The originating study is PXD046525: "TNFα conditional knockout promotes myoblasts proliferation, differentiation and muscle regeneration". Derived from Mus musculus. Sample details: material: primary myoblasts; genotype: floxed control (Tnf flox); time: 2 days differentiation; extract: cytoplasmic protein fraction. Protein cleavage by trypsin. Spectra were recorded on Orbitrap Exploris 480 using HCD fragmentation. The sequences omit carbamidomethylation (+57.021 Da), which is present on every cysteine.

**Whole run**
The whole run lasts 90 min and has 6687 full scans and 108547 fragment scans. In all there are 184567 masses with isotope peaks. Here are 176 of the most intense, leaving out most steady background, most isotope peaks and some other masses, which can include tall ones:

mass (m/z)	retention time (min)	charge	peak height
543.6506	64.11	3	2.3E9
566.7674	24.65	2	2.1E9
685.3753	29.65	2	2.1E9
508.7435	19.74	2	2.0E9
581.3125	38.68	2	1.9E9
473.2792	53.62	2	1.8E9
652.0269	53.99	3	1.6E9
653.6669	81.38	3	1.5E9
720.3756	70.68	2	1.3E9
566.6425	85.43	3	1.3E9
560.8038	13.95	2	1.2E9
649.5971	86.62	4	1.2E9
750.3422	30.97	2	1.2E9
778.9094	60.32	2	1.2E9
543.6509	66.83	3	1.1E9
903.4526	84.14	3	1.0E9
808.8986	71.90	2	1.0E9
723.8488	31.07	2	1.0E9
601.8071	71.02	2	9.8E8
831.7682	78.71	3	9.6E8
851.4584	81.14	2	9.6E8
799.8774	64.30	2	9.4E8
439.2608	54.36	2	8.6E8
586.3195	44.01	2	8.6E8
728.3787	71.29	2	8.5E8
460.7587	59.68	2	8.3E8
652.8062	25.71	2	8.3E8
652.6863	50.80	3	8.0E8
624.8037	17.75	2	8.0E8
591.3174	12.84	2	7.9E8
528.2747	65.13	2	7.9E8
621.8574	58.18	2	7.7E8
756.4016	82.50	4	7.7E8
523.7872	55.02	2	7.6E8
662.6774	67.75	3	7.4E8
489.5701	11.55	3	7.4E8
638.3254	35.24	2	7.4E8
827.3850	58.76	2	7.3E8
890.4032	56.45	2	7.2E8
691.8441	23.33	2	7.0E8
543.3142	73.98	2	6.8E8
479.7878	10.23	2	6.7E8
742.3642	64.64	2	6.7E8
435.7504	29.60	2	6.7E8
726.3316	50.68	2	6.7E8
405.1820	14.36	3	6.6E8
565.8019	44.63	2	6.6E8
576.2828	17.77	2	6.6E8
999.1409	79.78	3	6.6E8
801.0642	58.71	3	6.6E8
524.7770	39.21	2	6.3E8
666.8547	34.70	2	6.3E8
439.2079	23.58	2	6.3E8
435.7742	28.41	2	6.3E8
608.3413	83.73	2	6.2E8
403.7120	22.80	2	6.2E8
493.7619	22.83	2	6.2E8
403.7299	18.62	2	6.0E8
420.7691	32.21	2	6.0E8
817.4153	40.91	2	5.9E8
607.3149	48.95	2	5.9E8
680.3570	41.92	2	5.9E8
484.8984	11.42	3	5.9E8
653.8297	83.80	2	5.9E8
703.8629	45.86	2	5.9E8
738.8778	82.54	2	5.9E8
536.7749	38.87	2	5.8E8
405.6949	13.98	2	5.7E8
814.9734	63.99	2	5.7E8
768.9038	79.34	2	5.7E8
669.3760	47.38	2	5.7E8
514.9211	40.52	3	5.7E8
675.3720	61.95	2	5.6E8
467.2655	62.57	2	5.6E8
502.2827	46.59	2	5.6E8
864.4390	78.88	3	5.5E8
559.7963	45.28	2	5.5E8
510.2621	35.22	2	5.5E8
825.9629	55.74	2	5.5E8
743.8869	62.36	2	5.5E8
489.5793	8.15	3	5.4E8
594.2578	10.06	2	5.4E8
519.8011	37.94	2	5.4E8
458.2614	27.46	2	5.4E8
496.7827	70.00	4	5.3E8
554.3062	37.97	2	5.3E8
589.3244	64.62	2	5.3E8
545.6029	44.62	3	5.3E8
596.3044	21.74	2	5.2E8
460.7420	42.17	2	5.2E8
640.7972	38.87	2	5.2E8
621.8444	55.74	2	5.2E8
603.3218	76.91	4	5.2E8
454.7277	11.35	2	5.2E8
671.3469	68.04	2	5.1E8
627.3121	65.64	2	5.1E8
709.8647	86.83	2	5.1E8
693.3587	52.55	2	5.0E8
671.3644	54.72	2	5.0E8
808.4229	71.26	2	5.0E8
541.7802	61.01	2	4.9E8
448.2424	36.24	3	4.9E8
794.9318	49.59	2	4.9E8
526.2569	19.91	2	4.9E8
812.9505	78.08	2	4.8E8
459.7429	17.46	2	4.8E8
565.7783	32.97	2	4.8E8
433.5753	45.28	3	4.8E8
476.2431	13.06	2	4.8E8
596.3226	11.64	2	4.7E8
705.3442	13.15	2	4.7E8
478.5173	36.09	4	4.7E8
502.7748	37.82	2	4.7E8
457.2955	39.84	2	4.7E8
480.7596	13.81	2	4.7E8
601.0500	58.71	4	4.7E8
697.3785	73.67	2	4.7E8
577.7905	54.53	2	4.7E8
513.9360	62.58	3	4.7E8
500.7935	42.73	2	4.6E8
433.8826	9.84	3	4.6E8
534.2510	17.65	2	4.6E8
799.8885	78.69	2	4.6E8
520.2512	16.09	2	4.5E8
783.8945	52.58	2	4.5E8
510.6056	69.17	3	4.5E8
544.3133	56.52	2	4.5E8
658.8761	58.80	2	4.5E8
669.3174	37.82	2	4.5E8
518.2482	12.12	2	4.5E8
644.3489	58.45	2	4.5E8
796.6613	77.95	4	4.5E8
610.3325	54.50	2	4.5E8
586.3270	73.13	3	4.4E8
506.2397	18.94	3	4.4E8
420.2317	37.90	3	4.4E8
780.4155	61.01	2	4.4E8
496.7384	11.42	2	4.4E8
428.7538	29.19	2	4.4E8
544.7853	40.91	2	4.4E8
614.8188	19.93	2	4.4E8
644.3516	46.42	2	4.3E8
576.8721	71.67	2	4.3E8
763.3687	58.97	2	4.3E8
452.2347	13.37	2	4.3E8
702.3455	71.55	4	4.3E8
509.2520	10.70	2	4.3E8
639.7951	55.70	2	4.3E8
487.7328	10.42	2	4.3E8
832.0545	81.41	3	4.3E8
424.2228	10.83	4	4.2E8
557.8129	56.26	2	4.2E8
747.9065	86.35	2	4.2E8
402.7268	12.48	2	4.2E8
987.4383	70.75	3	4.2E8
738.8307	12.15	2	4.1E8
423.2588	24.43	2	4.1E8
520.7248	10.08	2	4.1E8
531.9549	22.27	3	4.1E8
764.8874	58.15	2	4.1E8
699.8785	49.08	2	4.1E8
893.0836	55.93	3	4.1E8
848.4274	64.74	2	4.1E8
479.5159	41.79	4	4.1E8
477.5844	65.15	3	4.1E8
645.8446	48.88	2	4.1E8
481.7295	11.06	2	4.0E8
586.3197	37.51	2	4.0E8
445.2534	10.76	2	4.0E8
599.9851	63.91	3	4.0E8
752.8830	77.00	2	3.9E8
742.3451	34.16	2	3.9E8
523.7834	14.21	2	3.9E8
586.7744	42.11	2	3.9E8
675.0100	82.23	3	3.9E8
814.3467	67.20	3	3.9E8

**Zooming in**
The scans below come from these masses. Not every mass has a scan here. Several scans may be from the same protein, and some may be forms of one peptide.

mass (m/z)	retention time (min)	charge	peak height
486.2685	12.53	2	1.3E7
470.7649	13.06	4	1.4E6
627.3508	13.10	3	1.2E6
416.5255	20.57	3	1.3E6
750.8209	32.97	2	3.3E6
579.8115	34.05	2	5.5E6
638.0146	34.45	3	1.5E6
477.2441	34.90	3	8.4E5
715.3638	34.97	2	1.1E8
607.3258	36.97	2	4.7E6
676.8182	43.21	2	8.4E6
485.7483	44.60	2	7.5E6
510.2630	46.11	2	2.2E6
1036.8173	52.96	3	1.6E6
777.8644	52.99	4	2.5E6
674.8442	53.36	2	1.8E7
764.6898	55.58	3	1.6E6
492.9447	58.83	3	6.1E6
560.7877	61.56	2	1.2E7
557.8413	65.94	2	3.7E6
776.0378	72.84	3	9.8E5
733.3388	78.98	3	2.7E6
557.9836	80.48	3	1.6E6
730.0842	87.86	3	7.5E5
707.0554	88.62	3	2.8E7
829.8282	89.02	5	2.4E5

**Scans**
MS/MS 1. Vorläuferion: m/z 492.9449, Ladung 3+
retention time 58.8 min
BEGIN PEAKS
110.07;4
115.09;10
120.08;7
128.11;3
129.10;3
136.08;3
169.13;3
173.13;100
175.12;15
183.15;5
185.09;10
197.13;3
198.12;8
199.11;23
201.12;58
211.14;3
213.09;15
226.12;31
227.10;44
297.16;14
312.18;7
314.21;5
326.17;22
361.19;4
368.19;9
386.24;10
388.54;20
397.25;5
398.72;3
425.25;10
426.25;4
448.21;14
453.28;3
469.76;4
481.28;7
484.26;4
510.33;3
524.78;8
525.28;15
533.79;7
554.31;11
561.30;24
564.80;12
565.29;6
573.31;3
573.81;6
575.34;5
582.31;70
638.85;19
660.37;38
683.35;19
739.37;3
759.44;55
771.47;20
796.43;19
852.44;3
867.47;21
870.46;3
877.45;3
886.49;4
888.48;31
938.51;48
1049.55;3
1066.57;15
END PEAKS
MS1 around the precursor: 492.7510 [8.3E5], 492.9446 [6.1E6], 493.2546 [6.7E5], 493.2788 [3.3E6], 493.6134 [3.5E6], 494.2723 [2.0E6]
Sequence: SILPQAALEEIHR
Confidence in the match: 0.99
Competing matches: nothing close
Protein: Short-chain dehydrogenase/reductase 3 (Dhrs3, O88876)
Assigned peaks: 110.07 is imm(H), 173.13 is a2, 175.12 is y1, 183.15 is int. LP-CO, 198.12 is int. PQ-CO, 201.12 is b2, 211.14 is int. LP, 226.12 is int. PQ, 297.16 is int. PQA, 312.18 is y2, 314.21 is b3, 368.19 is int. PQAA, 388.54 is y10+++, 398.72 is y6++, 469.76 is y8++, 481.28 is int. PQAAL, 524.78 is y9-H2O++, 525.28 is y9-NH3++, 533.79 is y9++, 554.31 is y4, 573.31 is y10-H2O++, 582.31 is y10++, 638.85 is y11++, 683.35 is y5, 796.43 is y6, 867.47 is y7, 938.51 is y8, 1066.57 is y9

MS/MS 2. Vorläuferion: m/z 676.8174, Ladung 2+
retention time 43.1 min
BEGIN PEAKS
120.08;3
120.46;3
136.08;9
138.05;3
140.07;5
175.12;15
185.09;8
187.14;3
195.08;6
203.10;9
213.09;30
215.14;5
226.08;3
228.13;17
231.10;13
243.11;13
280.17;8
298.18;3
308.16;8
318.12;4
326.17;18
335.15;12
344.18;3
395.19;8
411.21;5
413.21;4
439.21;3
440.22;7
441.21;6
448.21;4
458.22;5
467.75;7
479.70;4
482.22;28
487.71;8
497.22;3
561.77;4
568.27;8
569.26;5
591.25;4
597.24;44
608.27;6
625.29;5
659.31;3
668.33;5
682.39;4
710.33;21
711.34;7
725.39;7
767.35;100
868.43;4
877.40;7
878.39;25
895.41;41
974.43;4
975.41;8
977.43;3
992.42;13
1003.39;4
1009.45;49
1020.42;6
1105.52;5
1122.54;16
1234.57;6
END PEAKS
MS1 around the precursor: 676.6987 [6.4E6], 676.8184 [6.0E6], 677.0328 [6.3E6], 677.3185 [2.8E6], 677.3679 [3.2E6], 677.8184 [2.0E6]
Sequence: ETLNQGLDFCR
Confidence in the match: 0.99
Competing matches: nothing close
Protein: Lanosterol synthase (Lss, Q8BLN5)
Assigned peaks: 120.08 is imm(F), 175.12 is y1, 187.14 is int. TL-CO, 203.10 is a2, 213.09 is b2-H2O, 215.14 is int. TL, 228.13 is int. LN, 231.10 is b2, 243.11 is int. NQ, 318.12 is y2-NH3, 326.17 is b3-H2O, 335.15 is y2, 344.18 is b3, 439.21 is y7-H2O++, 440.22 is b4-H2O, 448.21 is y7++, 458.22 is b4, 482.22 is y3, 561.77 is y9++, 568.27 is b5-H2O, 569.26 is b5-NH3, 597.24 is y4, 625.29 is b6-H2O, 710.33 is y5, 767.35 is y6, 877.40 is y7-H2O, 878.39 is y7-NH3, 895.41 is y7, 992.42 is y8-NH3, 1009.45 is y8, 1122.54 is y9

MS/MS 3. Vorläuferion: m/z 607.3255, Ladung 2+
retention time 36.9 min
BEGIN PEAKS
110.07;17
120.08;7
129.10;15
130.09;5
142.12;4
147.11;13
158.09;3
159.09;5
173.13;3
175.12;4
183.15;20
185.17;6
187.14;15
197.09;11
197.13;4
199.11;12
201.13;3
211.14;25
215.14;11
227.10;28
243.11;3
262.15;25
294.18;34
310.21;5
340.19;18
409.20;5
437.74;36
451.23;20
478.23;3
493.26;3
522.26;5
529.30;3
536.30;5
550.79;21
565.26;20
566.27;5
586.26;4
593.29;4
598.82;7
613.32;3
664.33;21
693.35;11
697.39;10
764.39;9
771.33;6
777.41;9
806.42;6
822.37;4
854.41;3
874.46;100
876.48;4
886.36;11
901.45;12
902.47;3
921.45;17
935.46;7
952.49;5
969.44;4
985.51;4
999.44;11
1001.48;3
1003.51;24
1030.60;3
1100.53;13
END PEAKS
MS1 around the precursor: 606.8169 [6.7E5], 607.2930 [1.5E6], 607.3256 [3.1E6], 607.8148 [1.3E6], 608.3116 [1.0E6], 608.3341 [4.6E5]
Sequence: LPEPIVSTDSR
Confidence in the match: 0.99
Competing matches: nothing close
Protein: Bone morphogenetic protein 1 (Bmp1, P98063)
Assigned peaks: 158.09 is y1-NH3, 175.12 is y1, 183.15 is a2, 199.11 is int. PE-CO, 211.14 is b2, 227.10 is int. PE, 262.15 is y2, 310.21 is int. PIV, 340.19 is b3, 437.74 is y8++, 493.26 is y9-H2O++, 550.79 is y10++, 565.26 is y5, 598.82 is p-NH3++, 613.32 is int. PIVSTD, 664.33 is y6, 777.41 is y7, 874.46 is y8, 952.49 is b9, 1003.51 is y9

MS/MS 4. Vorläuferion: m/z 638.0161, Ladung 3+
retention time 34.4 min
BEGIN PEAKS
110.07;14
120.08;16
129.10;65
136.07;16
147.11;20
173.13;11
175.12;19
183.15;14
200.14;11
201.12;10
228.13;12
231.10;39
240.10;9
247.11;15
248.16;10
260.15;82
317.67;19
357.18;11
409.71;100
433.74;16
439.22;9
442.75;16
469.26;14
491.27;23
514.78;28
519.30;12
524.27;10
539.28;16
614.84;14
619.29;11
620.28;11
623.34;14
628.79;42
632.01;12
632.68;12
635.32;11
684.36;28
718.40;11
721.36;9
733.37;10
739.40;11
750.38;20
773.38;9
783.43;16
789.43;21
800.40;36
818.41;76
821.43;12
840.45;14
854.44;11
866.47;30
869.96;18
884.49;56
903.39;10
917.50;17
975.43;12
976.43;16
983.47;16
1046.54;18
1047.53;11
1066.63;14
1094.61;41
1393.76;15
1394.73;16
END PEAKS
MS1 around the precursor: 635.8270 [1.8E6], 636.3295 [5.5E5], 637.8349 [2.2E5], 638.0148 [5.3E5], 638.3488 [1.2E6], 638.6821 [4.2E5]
Sequence: IGRIEDVTPIPSDSTRR
Confidence in the match: 0.99
Competing matches: nothing close
Protein: Small ribosomal subunit protein uS11 (Rps14, P62264)
Assigned peaks: 173.13 is int. VT-CO, 175.12 is y1, 201.12 is int. VT, 260.15 is y4++, 317.67 is y5++, 409.71 is y7++, 433.74 is b8-H2O++, 442.75 is b8++, 491.27 is b9++, 514.78 is y9++, 519.30 is y4, 614.84 is y11++, 632.01 is p-H2O+++, 684.36 is b6, 721.36 is y6, 783.43 is b7, 800.40 is y7-H2O, 818.41 is y7, 866.47 is b8-H2O, 884.49 is b8, 1066.63 is a10, 1094.61 is b10

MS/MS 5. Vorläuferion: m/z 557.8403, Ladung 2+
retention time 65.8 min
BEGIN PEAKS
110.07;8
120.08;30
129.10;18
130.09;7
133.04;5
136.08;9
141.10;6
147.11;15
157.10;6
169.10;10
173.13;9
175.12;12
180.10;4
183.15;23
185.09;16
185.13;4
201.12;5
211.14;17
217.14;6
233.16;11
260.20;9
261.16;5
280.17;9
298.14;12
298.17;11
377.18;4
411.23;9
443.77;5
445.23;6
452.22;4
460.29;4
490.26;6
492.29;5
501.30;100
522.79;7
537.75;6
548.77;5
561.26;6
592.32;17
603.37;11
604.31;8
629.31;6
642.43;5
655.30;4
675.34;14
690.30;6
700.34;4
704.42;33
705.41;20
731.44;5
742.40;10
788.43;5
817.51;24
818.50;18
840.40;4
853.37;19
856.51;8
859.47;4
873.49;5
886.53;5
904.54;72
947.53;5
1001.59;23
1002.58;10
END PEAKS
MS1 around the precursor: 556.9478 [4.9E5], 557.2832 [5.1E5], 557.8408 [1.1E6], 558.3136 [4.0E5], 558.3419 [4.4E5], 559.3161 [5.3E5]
Sequence: LPSITTEILK
Confidence in the match: 0.99
Competing matches: nothing close
Protein: Prohibitin 1 (Phb1, P67778)
Assigned peaks: 129.10 is y1-H2O, 130.09 is y1-NH3, 147.11 is y1, 157.10 is int. PS-CO, 173.13 is int. SI-CO, 183.15 is a2, 185.09 is int. PS, 201.12 is int. SI, 211.14 is b2, 260.20 is y2, 280.17 is b3-H2O, 298.17 is b3, 443.77 is y8-H2O++, 445.23 is int. ITTE, 492.29 is y9-H2O++, 501.30 is y9++, 603.37 is y5, 629.31 is int. PSITTE, 704.42 is y6, 742.40 is b7, 817.51 is y7, 886.53 is y8-H2O, 904.54 is y8, 1001.59 is y9

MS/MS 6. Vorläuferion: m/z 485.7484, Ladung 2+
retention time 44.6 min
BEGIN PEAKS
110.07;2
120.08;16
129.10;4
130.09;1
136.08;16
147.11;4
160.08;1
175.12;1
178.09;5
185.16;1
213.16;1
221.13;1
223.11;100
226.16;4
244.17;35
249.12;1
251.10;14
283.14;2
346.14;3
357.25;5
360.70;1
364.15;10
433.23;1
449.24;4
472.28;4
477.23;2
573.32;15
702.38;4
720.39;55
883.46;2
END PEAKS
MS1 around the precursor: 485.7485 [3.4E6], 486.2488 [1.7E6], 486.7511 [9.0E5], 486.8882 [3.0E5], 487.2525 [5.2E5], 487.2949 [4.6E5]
Sequence: SYFTDLPK
Confidence in the match: 0.99
Competing matches: nothing close
Protein: Lanosterol synthase (Lss, Q8BLN5)
Assigned peaks: 120.08 is imm(F), 129.10 is y1-H2O, 130.09 is y1-NH3, 136.08 is imm(Y), 147.11 is y1, 221.13 is int. FT-CO, 223.11 is a2, 226.16 is y2-H2O, 244.17 is y2, 249.12 is int. FT, 251.10 is b2, 346.14 is int. FTD-H2O, 357.25 is y3, 360.70 is y6++, 364.15 is int. FTD, 433.23 is y7-H2O++, 472.28 is y4, 477.23 is p-NH3++, 573.32 is y5, 702.38 is y6-H2O, 720.39 is y6, 883.46 is y7

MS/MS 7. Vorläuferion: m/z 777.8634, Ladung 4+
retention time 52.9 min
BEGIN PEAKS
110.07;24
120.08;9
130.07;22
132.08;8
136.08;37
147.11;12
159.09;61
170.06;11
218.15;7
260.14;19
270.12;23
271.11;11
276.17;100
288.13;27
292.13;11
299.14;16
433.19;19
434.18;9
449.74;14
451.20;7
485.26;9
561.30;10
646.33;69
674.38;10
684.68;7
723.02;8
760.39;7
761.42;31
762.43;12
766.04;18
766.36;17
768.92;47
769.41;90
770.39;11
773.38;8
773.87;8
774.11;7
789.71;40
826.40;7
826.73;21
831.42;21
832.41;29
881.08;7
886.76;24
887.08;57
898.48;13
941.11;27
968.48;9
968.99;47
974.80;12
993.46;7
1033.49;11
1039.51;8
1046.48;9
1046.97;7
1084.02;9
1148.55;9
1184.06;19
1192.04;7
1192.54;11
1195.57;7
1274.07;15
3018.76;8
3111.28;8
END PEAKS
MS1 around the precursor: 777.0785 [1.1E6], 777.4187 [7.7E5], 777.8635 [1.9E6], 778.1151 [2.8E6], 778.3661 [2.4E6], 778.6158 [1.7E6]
Sequence: WTYYQAEDDPGREQTGLEAHSLGLDTR
Confidence in the match: 0.99
Competing matches: nothing close
Protein: Lanosterol synthase (Lss, Q8BLN5)
Assigned peaks: 110.07 is imm(H), 136.08 is imm(Y), 159.09 is imm(W), 260.14 is a2, 270.12 is b2-H2O, 276.17 is y2, 288.13 is b2, 292.13 is int. YQ, 433.19 is b3-H2O, 449.74 is y8++, 451.20 is b3, 485.26 is y9++, 561.30 is y5, 646.33 is y18+++, 674.38 is y6, 684.68 is y19+++, 723.02 is y20+++, 761.42 is y7, 766.04 is y21+++, 789.71 is y22+++, 832.41 is y23+++, 886.76 is y24+++, 887.08 is y24+++ M+1, 898.48 is y8, 941.11 is y25+++, 968.99 is y18++, 974.80 is y26+++, 1084.02 is y20++, 1148.55 is y21++, 1184.06 is y22++

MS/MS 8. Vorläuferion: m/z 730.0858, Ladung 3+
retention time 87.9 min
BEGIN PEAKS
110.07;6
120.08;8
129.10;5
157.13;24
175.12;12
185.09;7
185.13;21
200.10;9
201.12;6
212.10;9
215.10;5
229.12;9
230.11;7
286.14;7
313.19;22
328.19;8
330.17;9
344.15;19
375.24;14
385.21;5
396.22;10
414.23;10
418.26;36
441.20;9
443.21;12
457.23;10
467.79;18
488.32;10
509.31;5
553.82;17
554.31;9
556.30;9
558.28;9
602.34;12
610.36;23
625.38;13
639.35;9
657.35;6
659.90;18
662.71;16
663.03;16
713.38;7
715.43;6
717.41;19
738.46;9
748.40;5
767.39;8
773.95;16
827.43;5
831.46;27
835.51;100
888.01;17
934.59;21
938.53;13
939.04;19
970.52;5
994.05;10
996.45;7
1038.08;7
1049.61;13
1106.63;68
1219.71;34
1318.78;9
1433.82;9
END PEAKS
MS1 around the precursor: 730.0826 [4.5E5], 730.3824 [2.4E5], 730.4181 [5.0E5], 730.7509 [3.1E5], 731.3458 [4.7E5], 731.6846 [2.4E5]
Sequence: LAQTLDLDVLGDVPLHLSIR
Confidence in the match: 0.99
Competing matches: nothing close
Protein: Iron-sulfur cluster transfer protein NUBPL (Nubpl, Q9CWD8)
Assigned peaks: 110.07 is imm(H), 157.13 is a2, 175.12 is y1, 185.13 is b2, 200.10 is int. AQ, 201.12 is int. LS, 212.10 is int. QT-H2O, 215.10 is int. DV, 229.12 is int. LD, 230.11 is int. QT, 286.14 is int. LGD, 313.19 is b3, 328.19 is int. LDV, 330.17 is int. TLD, 344.15 is int. DLD, 375.24 is y3, 385.21 is int. DVLG, 396.22 is b4-H2O, 414.23 is b4, 418.26 is y7++, 443.21 is int. DLDV, 457.23 is int. LDLD, 467.79 is y8++, 488.32 is y4, 509.31 is b5-H2O, 553.82 is y10++, 610.36 is y11++, 625.38 is y5, 659.90 is y12++, 717.41 is y13++, 738.46 is y6, 773.95 is y14++, 831.46 is y15++, 835.51 is y7, 888.01 is y16++, 934.59 is y8, 938.53 is y17++, 939.04 is y17++ M+1, 994.05 is y18-NH3++, 1038.08 is y19++, 1049.61 is y9, 1106.63 is y10, 1219.71 is y11, 1318.78 is y12, 1433.82 is y13

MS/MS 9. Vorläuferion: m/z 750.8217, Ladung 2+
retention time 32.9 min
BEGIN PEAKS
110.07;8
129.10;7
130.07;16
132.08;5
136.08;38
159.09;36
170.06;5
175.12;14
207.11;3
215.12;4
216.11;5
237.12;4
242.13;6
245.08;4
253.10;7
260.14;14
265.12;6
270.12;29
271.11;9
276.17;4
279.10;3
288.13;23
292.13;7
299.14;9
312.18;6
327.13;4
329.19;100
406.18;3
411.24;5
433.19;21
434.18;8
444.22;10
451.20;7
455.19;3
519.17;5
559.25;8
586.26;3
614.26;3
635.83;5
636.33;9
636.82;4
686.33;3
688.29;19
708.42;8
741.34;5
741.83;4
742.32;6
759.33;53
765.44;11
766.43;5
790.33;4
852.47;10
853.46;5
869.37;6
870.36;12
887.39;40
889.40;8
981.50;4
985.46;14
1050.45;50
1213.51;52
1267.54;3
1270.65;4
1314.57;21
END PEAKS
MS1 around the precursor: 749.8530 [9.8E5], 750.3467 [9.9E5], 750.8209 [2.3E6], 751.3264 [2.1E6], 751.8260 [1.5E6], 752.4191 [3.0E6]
Sequence: WTYYQAEDDPGR
Confidence in the match: 0.99
Competing matches: nothing close
Protein: Lanosterol synthase (Lss, Q8BLN5)
Assigned peaks: 136.08 is imm(Y), 159.09 is imm(W), 175.12 is y1, 215.12 is y2-NH3, 237.12 is int. TY-CO, 245.08 is int. ED, 260.14 is a2, 265.12 is int. TY, 270.12 is b2-H2O, 288.13 is b2, 292.13 is int. YQ, 299.14 is int. YY-CO, 327.13 is int. YY, 329.19 is y3, 433.19 is b3-H2O, 444.22 is y4, 451.20 is b3, 559.25 is y5, 614.26 is b4, 688.29 is y6, 741.83 is p-H2O++, 742.32 is b5, 759.33 is y7, 869.37 is y8-H2O, 870.36 is y8-NH3, 887.39 is y8, 1050.45 is y9, 1213.51 is y10, 1314.57 is y11

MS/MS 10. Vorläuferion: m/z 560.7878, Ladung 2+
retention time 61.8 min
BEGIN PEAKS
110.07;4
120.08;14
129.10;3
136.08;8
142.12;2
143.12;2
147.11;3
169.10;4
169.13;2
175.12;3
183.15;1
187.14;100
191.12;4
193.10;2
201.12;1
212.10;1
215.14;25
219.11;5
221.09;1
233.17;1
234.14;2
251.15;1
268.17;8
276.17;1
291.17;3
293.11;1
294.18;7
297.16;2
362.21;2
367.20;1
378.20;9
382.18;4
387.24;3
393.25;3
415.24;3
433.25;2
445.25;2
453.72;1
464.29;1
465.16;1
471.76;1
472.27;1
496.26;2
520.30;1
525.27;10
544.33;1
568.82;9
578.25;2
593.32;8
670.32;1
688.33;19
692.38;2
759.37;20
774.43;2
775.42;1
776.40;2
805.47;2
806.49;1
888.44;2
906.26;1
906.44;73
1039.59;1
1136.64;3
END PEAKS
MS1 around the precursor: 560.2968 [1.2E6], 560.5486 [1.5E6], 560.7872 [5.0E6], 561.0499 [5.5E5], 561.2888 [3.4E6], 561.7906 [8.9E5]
Sequence: TIFAYFSGSK
Confidence in the match: 0.99
Competing matches: nothing close
Protein: Thioredoxin domain-containing protein 17 (Txndc17, Q9CQM5)
Assigned peaks: 120.08 is imm(F), 129.10 is y1-H2O, 136.08 is imm(Y), 147.11 is y1, 187.14 is a2, 191.12 is int. FA-CO, 215.14 is b2, 219.11 is int. FA, 234.14 is y2, 291.17 is y3, 362.21 is b3, 378.20 is y4, 382.18 is int. FAY, 415.24 is b4-H2O, 433.25 is b4, 453.72 is y8++, 525.27 is y5, 670.32 is y6-H2O, 688.33 is y6, 759.37 is y7, 906.44 is y8
Probable co-eluting peptide: LDGYELPNSLPPHLVPPSHR (4+), giving 175.12 is y1, 496.26 is y4, 578.25 is b5, 593.32 is y5, 692.38 is y6, 805.47 is y7, 1039.59 is y9, 1136.64 is y10

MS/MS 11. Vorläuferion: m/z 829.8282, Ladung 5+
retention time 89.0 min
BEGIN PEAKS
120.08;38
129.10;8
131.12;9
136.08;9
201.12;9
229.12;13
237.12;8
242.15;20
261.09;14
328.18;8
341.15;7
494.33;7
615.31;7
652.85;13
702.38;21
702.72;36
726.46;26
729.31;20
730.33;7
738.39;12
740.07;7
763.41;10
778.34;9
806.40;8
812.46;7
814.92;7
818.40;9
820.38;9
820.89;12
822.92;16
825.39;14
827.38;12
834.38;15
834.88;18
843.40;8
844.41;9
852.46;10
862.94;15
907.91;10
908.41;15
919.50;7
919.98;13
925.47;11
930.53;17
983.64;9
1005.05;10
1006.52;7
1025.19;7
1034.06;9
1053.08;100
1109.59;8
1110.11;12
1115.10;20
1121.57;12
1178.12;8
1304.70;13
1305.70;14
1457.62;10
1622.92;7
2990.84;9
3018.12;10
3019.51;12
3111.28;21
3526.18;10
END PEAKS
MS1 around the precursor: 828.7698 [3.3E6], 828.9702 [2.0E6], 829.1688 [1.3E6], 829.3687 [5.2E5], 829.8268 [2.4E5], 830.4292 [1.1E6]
Sequence: LQAEDGHWAGDYGGPLFLLPGLLITCHISHISLPAGYR
Confidence in the match: 0.90
Competing matches: nothing close
Protein: Lanosterol synthase (Lss, Q8BLN5)
Assigned peaks: 120.08 is imm(F), 136.08 is imm(Y), 242.15 is b2, 702.38 is y19+++, 702.72 is y19+++ M+1, 729.31 is b14++, 740.07 is y20+++, 763.41 is y7, 806.40 is y14++, 834.38 is b16++, 834.88 is b16++ M+1, 862.94 is y15++, 907.91 is b17++, 908.41 is b17++ M+1, 919.50 is y16++, 1053.08 is y19++, 1109.59 is y20++, 1457.62 is b14

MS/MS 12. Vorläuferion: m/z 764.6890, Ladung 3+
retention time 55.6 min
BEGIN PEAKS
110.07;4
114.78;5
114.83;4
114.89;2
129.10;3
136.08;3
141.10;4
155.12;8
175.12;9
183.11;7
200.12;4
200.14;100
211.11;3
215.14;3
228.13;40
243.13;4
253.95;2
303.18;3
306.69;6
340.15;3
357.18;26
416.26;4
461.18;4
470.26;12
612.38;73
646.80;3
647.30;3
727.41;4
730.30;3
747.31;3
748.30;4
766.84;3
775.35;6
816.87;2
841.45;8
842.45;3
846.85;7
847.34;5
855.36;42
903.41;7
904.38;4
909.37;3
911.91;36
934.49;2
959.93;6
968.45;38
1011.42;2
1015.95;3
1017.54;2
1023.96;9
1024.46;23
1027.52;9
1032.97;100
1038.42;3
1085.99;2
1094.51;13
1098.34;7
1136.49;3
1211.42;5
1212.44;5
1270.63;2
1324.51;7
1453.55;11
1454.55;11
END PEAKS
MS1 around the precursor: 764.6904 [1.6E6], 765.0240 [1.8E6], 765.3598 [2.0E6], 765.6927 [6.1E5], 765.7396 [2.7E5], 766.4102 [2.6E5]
Sequence: NIELICQENEGENDPVLQR, carrying a sodium ion in place of a proton (+21.982 Da) at an undetermined site
Confidence in the match: 0.90
Competing matches: nothing close
Protein: Microtubule-associated protein RP/EB family member 1 (Mapre1, Q61166)
Assigned peaks: 175.12 is y1, 200.14 is a2, 211.11 is b2-NH3, 215.14 is int. IE-CO, 228.13 is b2, 243.13 is int. IE, 303.18 is y2, 306.69 is y5++, 340.15 is b3-NH3, 357.18 is b3, 416.26 is y3, 470.26 is b4, 612.38 is y5, 646.80 is y11++, 647.30 is y11++ M+1, 727.41 is y6, 766.84 is y13-NH3++, 775.35 is y13++, 841.45 is y7, 846.85 is y14-NH3++, 855.36 is y14++, 911.91 is y15++, 959.93 is y16-NH3++, 968.45 is y16++, 1023.96 is y17-H2O++, 1024.46 is y17-NH3++, 1027.52 is y9, 1032.97 is y17++

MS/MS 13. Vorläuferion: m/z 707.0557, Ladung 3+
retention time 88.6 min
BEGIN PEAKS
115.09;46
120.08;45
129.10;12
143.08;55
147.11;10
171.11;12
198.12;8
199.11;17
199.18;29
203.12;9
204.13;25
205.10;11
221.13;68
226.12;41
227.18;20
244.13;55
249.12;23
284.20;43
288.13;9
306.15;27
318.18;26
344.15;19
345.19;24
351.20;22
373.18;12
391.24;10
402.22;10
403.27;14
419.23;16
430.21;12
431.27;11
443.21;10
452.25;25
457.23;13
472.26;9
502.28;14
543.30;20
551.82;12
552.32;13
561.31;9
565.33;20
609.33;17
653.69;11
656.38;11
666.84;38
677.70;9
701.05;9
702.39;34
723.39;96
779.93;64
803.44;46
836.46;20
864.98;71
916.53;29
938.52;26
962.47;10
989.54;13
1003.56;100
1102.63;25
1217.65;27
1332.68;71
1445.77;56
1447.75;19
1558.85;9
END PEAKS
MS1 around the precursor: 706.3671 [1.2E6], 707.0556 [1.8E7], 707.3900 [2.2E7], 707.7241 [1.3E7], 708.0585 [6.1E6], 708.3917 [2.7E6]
Sequence: AATFGLILDDVSLTHLTFGK
Confidence in the match: 0.99
Competing matches: nothing close
Protein: Prohibitin 1 (Phb1, P67778)
Assigned peaks: 115.09 is a2, 120.08 is imm(F), 129.10 is y1-H2O, 143.08 is b2, 147.11 is y1, 171.11 is int. GL, 199.18 is int. LI-CO, 204.13 is y2, 205.10 is int. FG, 221.13 is int. TF-CO, 226.12 is b3-H2O, 227.18 is int. LI, 244.13 is b3, 249.12 is int. TF, 284.20 is int. GLI, 288.13 is int. TFG-H2O, 306.15 is int. TFG, 318.18 is int. FGL, 344.15 is int. LDD, 351.20 is y3, 373.18 is b4-H2O, 402.22 is y7++, 419.23 is int. TFGL, 430.21 is b5-H2O, 443.21 is int. LDDV, 452.25 is y4, 502.28 is y9++, 543.30 is b6-H2O, 551.82 is y10++, 552.32 is y10++ M+1, 561.31 is b6, 565.33 is y5, 609.33 is y11++, 656.38 is b7-H2O, 666.84 is y12++, 701.05 is p-H2O+++, 702.39 is y6, 723.39 is y13++, 779.93 is y14++, 803.44 is y7, 836.46 is y15++, 864.98 is y16++, 916.53 is y8, 938.52 is y17++, 1003.56 is y9, 1102.63 is y10, 1217.65 is y11, 1332.68 is y12, 1445.77 is y13, 1558.85 is y14

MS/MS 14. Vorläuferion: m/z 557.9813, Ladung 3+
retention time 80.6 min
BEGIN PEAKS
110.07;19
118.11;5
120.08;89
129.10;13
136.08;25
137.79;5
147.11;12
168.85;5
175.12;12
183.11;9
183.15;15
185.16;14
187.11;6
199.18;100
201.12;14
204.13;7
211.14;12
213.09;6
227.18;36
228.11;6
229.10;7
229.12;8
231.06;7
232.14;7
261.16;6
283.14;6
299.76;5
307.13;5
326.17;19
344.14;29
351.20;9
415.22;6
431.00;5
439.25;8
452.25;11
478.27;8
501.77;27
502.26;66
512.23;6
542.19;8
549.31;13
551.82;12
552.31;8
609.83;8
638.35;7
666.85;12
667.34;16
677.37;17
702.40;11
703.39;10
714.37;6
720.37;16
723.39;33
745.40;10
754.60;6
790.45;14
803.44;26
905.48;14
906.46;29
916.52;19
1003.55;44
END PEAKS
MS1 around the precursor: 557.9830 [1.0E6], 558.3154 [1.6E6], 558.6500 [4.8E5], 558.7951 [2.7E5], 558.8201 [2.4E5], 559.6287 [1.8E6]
Against scan 13, this peptide measures about 447.22 Da lighter. Recurring here: that scan's y3, y4, y7, y8, y9, y10++, y12++ and y13++.
Sequence: LILDDVSLTHLTFGK
Confidence in the match: 0.99
Competing matches: nothing close
Protein: Prohibitin 1 (Phb1, P67778)
Assigned peaks: 110.07 is imm(H), 120.08 is imm(F), 129.10 is y1-H2O, 147.11 is y1, 183.11 is int. SL-H2O, 187.11 is y2-NH3, 199.18 is a2, 201.12 is int. SL, 204.13 is y2, 227.18 is b2, 231.06 is int. DD, 344.14 is int. LDD, 351.20 is y3, 452.25 is y4, 551.82 is y10++, 552.31 is p-NH3+++, 666.85 is y12++, 714.37 is y13-H2O++, 723.39 is y13++, 803.44 is y7, 916.52 is y8, 1003.55 is y9

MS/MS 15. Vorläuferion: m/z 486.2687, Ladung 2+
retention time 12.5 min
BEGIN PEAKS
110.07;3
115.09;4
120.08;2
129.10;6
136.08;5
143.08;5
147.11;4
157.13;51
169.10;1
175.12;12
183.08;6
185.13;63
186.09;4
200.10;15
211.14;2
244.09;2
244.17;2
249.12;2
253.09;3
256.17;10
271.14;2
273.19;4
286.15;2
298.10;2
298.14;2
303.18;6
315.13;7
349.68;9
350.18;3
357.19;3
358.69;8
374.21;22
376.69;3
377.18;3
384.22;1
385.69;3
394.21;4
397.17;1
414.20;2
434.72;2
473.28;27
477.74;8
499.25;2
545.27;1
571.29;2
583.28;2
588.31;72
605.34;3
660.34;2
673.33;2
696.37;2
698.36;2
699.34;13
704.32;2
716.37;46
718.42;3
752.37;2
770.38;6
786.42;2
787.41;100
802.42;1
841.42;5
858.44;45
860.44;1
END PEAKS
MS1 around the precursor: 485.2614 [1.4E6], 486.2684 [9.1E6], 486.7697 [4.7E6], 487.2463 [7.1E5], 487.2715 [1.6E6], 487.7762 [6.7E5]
Sequence: LAAQDVAQR
Confidence in the match: 0.99
Competing matches: nothing close
Protein: Small ribosomal subunit protein uS11 (Rps14, P62264)
Assigned peaks: 115.09 is int. AA-CO, 143.08 is int. AA, 157.13 is a2, 175.12 is y1, 185.13 is b2, 200.10 is int. AQ, 244.09 is int. QD, 256.17 is b3, 271.14 is int. AAQ, 286.15 is y2-NH3, 303.18 is y2, 315.13 is int. AQD, 349.68 is y6-H2O++, 357.19 is y3-NH3, 358.69 is y6++, 374.21 is y3, 384.22 is b4, 385.69 is y7-NH3++, 394.21 is y7++, 473.28 is y4, 499.25 is b5, 571.29 is y5-NH3, 588.31 is y5, 698.36 is y6-H2O, 699.34 is y6-NH3, 716.37 is y6, 770.38 is y7-NH3, 787.41 is y7, 841.42 is y8-NH3, 858.44 is y8

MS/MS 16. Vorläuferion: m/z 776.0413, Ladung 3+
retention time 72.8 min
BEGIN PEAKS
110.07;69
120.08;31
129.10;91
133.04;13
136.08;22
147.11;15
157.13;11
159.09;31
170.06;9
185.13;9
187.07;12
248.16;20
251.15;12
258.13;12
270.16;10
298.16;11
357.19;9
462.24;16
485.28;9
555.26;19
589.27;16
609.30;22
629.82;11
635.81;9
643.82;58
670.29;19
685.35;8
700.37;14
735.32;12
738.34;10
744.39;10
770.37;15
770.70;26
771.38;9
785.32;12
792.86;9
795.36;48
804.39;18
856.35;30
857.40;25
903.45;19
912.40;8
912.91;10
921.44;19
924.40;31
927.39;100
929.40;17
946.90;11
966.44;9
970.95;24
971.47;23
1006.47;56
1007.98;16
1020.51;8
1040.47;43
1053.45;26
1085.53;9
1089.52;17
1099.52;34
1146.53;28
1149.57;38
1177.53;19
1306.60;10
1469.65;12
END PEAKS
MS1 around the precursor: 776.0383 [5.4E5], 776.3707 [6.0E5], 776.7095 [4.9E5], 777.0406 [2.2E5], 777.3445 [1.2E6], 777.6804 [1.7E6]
Sequence: KWAVQMLYEHIAADDCFTK
Confidence in the match: 0.99
Competing matches: nothing close
Protein: Lanosterol synthase (Lss, Q8BLN5)
Assigned peaks: 110.07 is imm(H), 120.08 is imm(F), 129.10 is y1-H2O, 133.04 is imm(C(cam)), 136.08 is imm(Y), 147.11 is y1, 157.13 is int. IA-CO, 159.09 is imm(W), 185.13 is int. IA, 187.07 is int. AD, 248.16 is y2, 251.15 is int. HI, 258.13 is int. WA, 298.16 is b2-NH3, 357.19 is int. WAV, 485.28 is b4, 555.26 is y4, 589.27 is y10++, 643.82 is b10++, 670.29 is y5, 700.37 is b11++, 735.32 is y12++, 744.39 is b6, 770.37 is p-NH3+++, 770.70 is p-NH3+++ M+1, 785.32 is y6, 856.35 is y7, 857.40 is y14++, 912.40 is y15-H2O++, 912.91 is y15-NH3++, 927.39 is y8, 966.44 is b16++, 970.95 is y16++, 1006.47 is y17++, 1040.47 is y9, 1099.52 is y18++, 1149.57 is b9, 1177.53 is y10, 1469.65 is y12

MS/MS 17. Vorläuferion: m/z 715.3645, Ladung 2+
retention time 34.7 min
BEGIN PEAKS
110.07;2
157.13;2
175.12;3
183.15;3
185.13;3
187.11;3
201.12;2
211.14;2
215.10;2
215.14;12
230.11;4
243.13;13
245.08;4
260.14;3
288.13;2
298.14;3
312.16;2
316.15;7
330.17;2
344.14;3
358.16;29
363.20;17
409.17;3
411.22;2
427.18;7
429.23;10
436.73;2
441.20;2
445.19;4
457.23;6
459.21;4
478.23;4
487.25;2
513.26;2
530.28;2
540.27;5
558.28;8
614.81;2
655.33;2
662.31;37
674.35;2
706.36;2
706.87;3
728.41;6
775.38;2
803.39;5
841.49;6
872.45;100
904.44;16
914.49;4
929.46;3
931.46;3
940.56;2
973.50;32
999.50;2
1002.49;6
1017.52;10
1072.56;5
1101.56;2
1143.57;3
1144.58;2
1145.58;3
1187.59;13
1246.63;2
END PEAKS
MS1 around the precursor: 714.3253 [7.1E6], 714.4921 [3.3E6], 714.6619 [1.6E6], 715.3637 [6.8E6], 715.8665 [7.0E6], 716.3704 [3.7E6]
Sequence: IEDVTPIPSDSTR
Confidence in the match: 0.99
Competing matches: nothing close
Protein: Small ribosomal subunit protein uS11 (Rps14, P62264)
Assigned peaks: 175.12 is y1, 183.15 is int. PI-CO, 187.11 is int. DV-CO, 201.12 is int. VT, 211.14 is int. PI, 215.10 is int. DV, 215.14 is a2, 243.13 is b2, 245.08 is int. ED, 298.14 is int. DVT-H2O, 316.15 is int. DVT, 330.17 is a3, 358.16 is b3, 363.20 is y3, 429.23 is a4, 436.73 is y8++, 445.19 is int. EDVT, 457.23 is b4, 478.23 is y4, 487.25 is y9++, 530.28 is a5, 540.27 is b5-H2O, 558.28 is b5, 655.33 is b6, 662.31 is y6, 706.36 is p-H2O++, 706.87 is p-H2O++ M+1, 872.45 is y8, 973.50 is y9, 1072.56 is y10, 1187.59 is y11

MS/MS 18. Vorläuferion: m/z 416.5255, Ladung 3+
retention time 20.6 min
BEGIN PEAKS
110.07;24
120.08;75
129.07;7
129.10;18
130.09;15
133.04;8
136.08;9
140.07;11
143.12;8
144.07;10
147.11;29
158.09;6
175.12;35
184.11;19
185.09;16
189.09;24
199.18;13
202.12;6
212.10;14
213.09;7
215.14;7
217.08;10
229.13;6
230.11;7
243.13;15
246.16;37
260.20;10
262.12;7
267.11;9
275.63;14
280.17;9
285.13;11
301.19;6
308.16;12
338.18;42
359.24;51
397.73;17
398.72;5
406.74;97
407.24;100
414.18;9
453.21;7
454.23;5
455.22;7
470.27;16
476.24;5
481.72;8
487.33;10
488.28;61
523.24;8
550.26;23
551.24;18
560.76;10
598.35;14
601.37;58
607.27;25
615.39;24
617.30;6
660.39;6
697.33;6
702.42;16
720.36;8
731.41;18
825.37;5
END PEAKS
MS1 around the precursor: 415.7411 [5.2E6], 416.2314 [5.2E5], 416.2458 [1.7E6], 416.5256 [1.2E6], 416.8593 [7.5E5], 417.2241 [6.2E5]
Sequence: FHEHFPDYR
Confidence in the match: 0.99
Competing matches: nothing close
Protein: Lanosterol synthase (Lss, Q8BLN5)
Assigned peaks: 110.07 is imm(H), 120.08 is imm(F), 136.08 is imm(Y), 158.09 is y1-NH3, 175.12 is y1, 275.63 is y4++, 285.13 is b2, 338.18 is y2, 414.18 is b3, 453.21 is y3, 523.24 is a4, 550.26 is y4, 551.24 is b4, 697.33 is y5

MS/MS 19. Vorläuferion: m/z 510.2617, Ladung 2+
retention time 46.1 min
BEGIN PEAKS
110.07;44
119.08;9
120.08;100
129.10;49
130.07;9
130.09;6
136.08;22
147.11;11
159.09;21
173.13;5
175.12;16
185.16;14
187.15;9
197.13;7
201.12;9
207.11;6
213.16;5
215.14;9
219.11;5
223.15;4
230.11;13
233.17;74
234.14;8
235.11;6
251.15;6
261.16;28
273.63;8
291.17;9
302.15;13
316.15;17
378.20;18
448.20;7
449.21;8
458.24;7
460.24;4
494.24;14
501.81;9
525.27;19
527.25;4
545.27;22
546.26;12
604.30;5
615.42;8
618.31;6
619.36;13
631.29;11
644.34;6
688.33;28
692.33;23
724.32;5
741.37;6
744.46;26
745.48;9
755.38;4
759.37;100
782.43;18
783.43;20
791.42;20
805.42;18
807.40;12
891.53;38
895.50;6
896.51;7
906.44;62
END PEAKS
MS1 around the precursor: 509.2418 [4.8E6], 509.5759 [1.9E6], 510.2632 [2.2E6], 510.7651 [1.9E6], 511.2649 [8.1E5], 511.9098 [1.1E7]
Against scan 10, the neutral mass is about 101.05 Da lighter. Recurring here: that scan's y1, y2, y3, y4, y5, y6, y7 and y8. Moved by the same mass: that scan's b3 to 261.16 (b2 here).
Sequence: IFAYFSGSK
Confidence in the match: 0.90
Competing matches: nothing close
Protein: Thioredoxin domain-containing protein 17 (Txndc17, Q9CQM5)
Assigned peaks: 120.08 is imm(F), 129.10 is y1-H2O, 130.09 is y1-NH3, 136.08 is imm(Y), 147.11 is y1, 207.11 is int. AY-CO, 219.11 is int. FA, 233.17 is a2, 234.14 is y2, 235.11 is int. AY, 261.16 is b2, 291.17 is y3, 378.20 is y4, 525.27 is y5, 688.33 is y6, 741.37 is y7-H2O, 759.37 is y7, 906.44 is y8

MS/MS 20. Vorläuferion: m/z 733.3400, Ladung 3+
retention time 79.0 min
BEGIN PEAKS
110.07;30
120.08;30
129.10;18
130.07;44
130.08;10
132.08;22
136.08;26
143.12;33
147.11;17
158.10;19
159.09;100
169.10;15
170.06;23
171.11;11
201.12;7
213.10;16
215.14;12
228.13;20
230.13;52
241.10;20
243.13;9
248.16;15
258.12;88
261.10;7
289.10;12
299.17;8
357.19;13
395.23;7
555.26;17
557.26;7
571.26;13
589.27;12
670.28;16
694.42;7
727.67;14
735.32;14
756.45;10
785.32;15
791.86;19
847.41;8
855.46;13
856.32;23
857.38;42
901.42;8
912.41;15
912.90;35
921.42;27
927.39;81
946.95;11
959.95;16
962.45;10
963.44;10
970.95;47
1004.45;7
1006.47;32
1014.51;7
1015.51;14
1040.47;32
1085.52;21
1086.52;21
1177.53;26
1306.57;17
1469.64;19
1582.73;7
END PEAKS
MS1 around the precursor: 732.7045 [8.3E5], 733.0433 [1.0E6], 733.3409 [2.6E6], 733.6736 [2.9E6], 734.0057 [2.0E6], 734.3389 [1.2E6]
Relative to scan 16, the neutral mass is about 128.10 Da lighter. The peaks in common include that scan's y9, y10, y10++, y12, y12++, y14++, y16++ and y17++.
Sequence: WAVQMLYEHIAADDCFTK
Confidence in the match: 0.99
Competing matches: nothing close
Protein: Lanosterol synthase (Lss, Q8BLN5)
Assigned peaks: 110.07 is imm(H), 120.08 is imm(F), 129.10 is y1-H2O, 130.08 is y1-NH3, 136.08 is imm(Y), 143.12 is int. AV-CO, 147.11 is y1, 159.09 is imm(W), 171.11 is int. AV, 228.13 is int. VQ, 230.13 is a2, 248.16 is y2, 258.12 is b2, 299.17 is int. AVQ, 357.19 is b3, 395.23 is y3, 555.26 is y4, 571.26 is b9-NH3++, 589.27 is y10++, 670.28 is y5, 727.67 is p-NH3+++, 735.32 is y12++, 785.32 is y6, 791.86 is y13++, 857.38 is y14++, 912.41 is y15-H2O++, 912.90 is y15-NH3++, 921.42 is y15++, 927.39 is y8, 970.95 is y16++, 1004.45 is b8-NH3, 1006.47 is y17++, 1040.47 is y9, 1177.53 is y10, 1306.57 is y11, 1469.64 is y12, 1582.73 is y13

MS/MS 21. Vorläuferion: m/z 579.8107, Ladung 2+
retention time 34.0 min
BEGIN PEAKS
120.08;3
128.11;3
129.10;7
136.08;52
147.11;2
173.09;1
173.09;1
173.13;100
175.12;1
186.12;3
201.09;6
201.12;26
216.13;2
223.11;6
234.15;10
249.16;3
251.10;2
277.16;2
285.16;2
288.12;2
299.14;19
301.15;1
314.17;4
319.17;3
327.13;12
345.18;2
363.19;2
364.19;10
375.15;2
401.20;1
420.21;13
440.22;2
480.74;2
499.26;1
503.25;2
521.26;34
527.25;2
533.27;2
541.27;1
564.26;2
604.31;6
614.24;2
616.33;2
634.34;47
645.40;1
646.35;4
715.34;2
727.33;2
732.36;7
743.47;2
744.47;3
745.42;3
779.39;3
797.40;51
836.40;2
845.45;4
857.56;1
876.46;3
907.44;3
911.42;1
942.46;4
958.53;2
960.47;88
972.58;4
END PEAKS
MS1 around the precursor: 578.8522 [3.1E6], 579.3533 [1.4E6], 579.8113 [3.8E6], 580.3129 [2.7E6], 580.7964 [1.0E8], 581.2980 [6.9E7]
Sequence: AELLQGGDSLR
Confidence in the match: 0.90
Competing matches: nothing close
Protein: Vesicle transport protein SEC20 (Bnip1, Q6QD59)
Assigned peaks: 173.09 is a2, 175.12 is y1, 201.09 is b2, 314.17 is b3, 604.31 is y6, 715.34 is y7-NH3, 732.36 is y7, 845.45 is y8, 958.53 is y9
Probable co-eluting peptide: SIYYITGESK (2+), giving 147.11 is y1, 201.12 is b2, 234.15 is y2, 363.19 is y3, 364.19 is b3, 420.21 is y4, 521.26 is y5, 527.25 is b4, 634.34 is y6, 797.40 is y7, 960.47 is y8

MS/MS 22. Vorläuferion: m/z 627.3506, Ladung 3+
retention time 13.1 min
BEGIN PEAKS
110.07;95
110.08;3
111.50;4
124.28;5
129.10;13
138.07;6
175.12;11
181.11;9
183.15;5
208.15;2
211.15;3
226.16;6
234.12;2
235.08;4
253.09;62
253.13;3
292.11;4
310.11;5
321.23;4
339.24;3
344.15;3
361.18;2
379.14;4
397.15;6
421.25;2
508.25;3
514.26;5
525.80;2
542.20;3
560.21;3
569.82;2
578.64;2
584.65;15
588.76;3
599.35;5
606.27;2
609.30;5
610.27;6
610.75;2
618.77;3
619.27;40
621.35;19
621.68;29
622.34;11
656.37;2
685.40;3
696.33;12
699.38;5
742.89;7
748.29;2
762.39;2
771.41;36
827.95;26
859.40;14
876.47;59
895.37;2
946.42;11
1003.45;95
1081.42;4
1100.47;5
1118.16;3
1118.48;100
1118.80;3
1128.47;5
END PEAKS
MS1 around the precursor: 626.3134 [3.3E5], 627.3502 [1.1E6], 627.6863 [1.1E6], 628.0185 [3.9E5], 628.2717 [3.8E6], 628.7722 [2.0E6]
Sequence: KPLGSSTAAPQ(deam)RPIATQR
Confidence in the match: 0.95
Competing matches: nothing close
Protein: Microtubule-associated protein RP/EB family member 1 (Mapre1, Q61166)
Assigned peaks: 175.12 is y1, 208.15 is b2-H2O, 226.16 is b2, 321.23 is b3-H2O, 339.24 is b3, 421.25 is y7++, 525.80 is y9-NH3++, 569.82 is y10++, 584.65 is y17+++, 621.35 is p-H2O+++, 621.68 is p-NH3+++, 685.40 is y6, 699.38 is y13++, 742.89 is y14++, 762.39 is y15-H2O++, 771.41 is y15++, 827.95 is y16++, 876.47 is y17++

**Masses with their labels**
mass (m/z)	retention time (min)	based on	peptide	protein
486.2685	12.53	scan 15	LAAQDVAQR	Rps14
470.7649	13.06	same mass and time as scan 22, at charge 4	KPLGSSTAAPQ(deam)RPIATQR	Mapre1
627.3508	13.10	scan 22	KPLGSSTAAPQ(deam)RPIATQR	Mapre1
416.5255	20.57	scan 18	FHEHFPDYR	Lss
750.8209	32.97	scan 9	WTYYQAEDDPGR	Lss
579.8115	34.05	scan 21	AELLQGGDSLR	Bnip1
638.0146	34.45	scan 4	IGRIEDVTPIPSDSTRR	Rps14
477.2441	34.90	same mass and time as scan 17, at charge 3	IEDVTPIPSDSTR	Rps14
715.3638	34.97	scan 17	IEDVTPIPSDSTR	Rps14
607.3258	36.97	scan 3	LPEPIVSTDSR	Bmp1
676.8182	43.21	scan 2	ETLNQGLDFCR	Lss
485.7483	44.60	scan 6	SYFTDLPK	Lss
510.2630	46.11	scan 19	IFAYFSGSK	Txndc17
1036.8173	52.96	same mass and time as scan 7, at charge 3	WTYYQAEDDPGREQTGLEAHSLGLDTR	Lss
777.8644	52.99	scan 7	WTYYQAEDDPGREQTGLEAHSLGLDTR	Lss
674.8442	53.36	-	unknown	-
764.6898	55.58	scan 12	NIELICQENEGENDPVLQR and a sodium ion in place of a proton (+21.982 Da), position not fixed by the fragments	Mapre1
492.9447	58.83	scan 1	SILPQAALEEIHR	Dhrs3
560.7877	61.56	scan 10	TIFAYFSGSK	Txndc17
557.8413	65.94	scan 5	LPSITTEILK	Phb1
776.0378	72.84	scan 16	KWAVQMLYEHIAADDCFTK	Lss
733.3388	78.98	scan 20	WAVQMLYEHIAADDCFTK	Lss
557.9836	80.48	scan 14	LILDDVSLTHLTFGK	Phb1
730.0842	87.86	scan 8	LAQTLDLDVLGDVPLHLSIR	Nubpl
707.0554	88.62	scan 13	AATFGLILDDVSLTHLTFGK	Phb1
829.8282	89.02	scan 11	LQAEDGHWAGDYGGPLFLLPGLLITCHISHISLPAGYR	Lss

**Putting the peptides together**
- Scans 2, 6, 7, 9, 11, 16, 18 and 20: 8 peptides of Lanosterol synthase (Lss, Q8BLN5). These scans cover residues 36-70, 88-125, 314-332, 545-553 and 559-569 of its 733 residues.
- Scans 4, 15 and 17: 3 peptides of Small ribosomal subunit protein uS11 (Rps14, P62264). These scans cover residues 76-84 and 126-142 of its 151 residues.
- Scans 5, 13 and 14: 3 peptides of Prohibitin 1 (Phb1, P67778). These scans cover residues 119-128 and 158-177 of its 272 residues.
- Scans 10 and 19: 2 peptides of Thioredoxin domain-containing protein 17 (Txndc17, Q9CQM5). These scans cover residues 26-35 of its 123 residues.
- Scans 12 and 22: 2 peptides of Microtubule-associated protein RP/EB family member 1 (Mapre1, Q61166). These scans cover residues 151-168 and 223-241 of its 268 residues.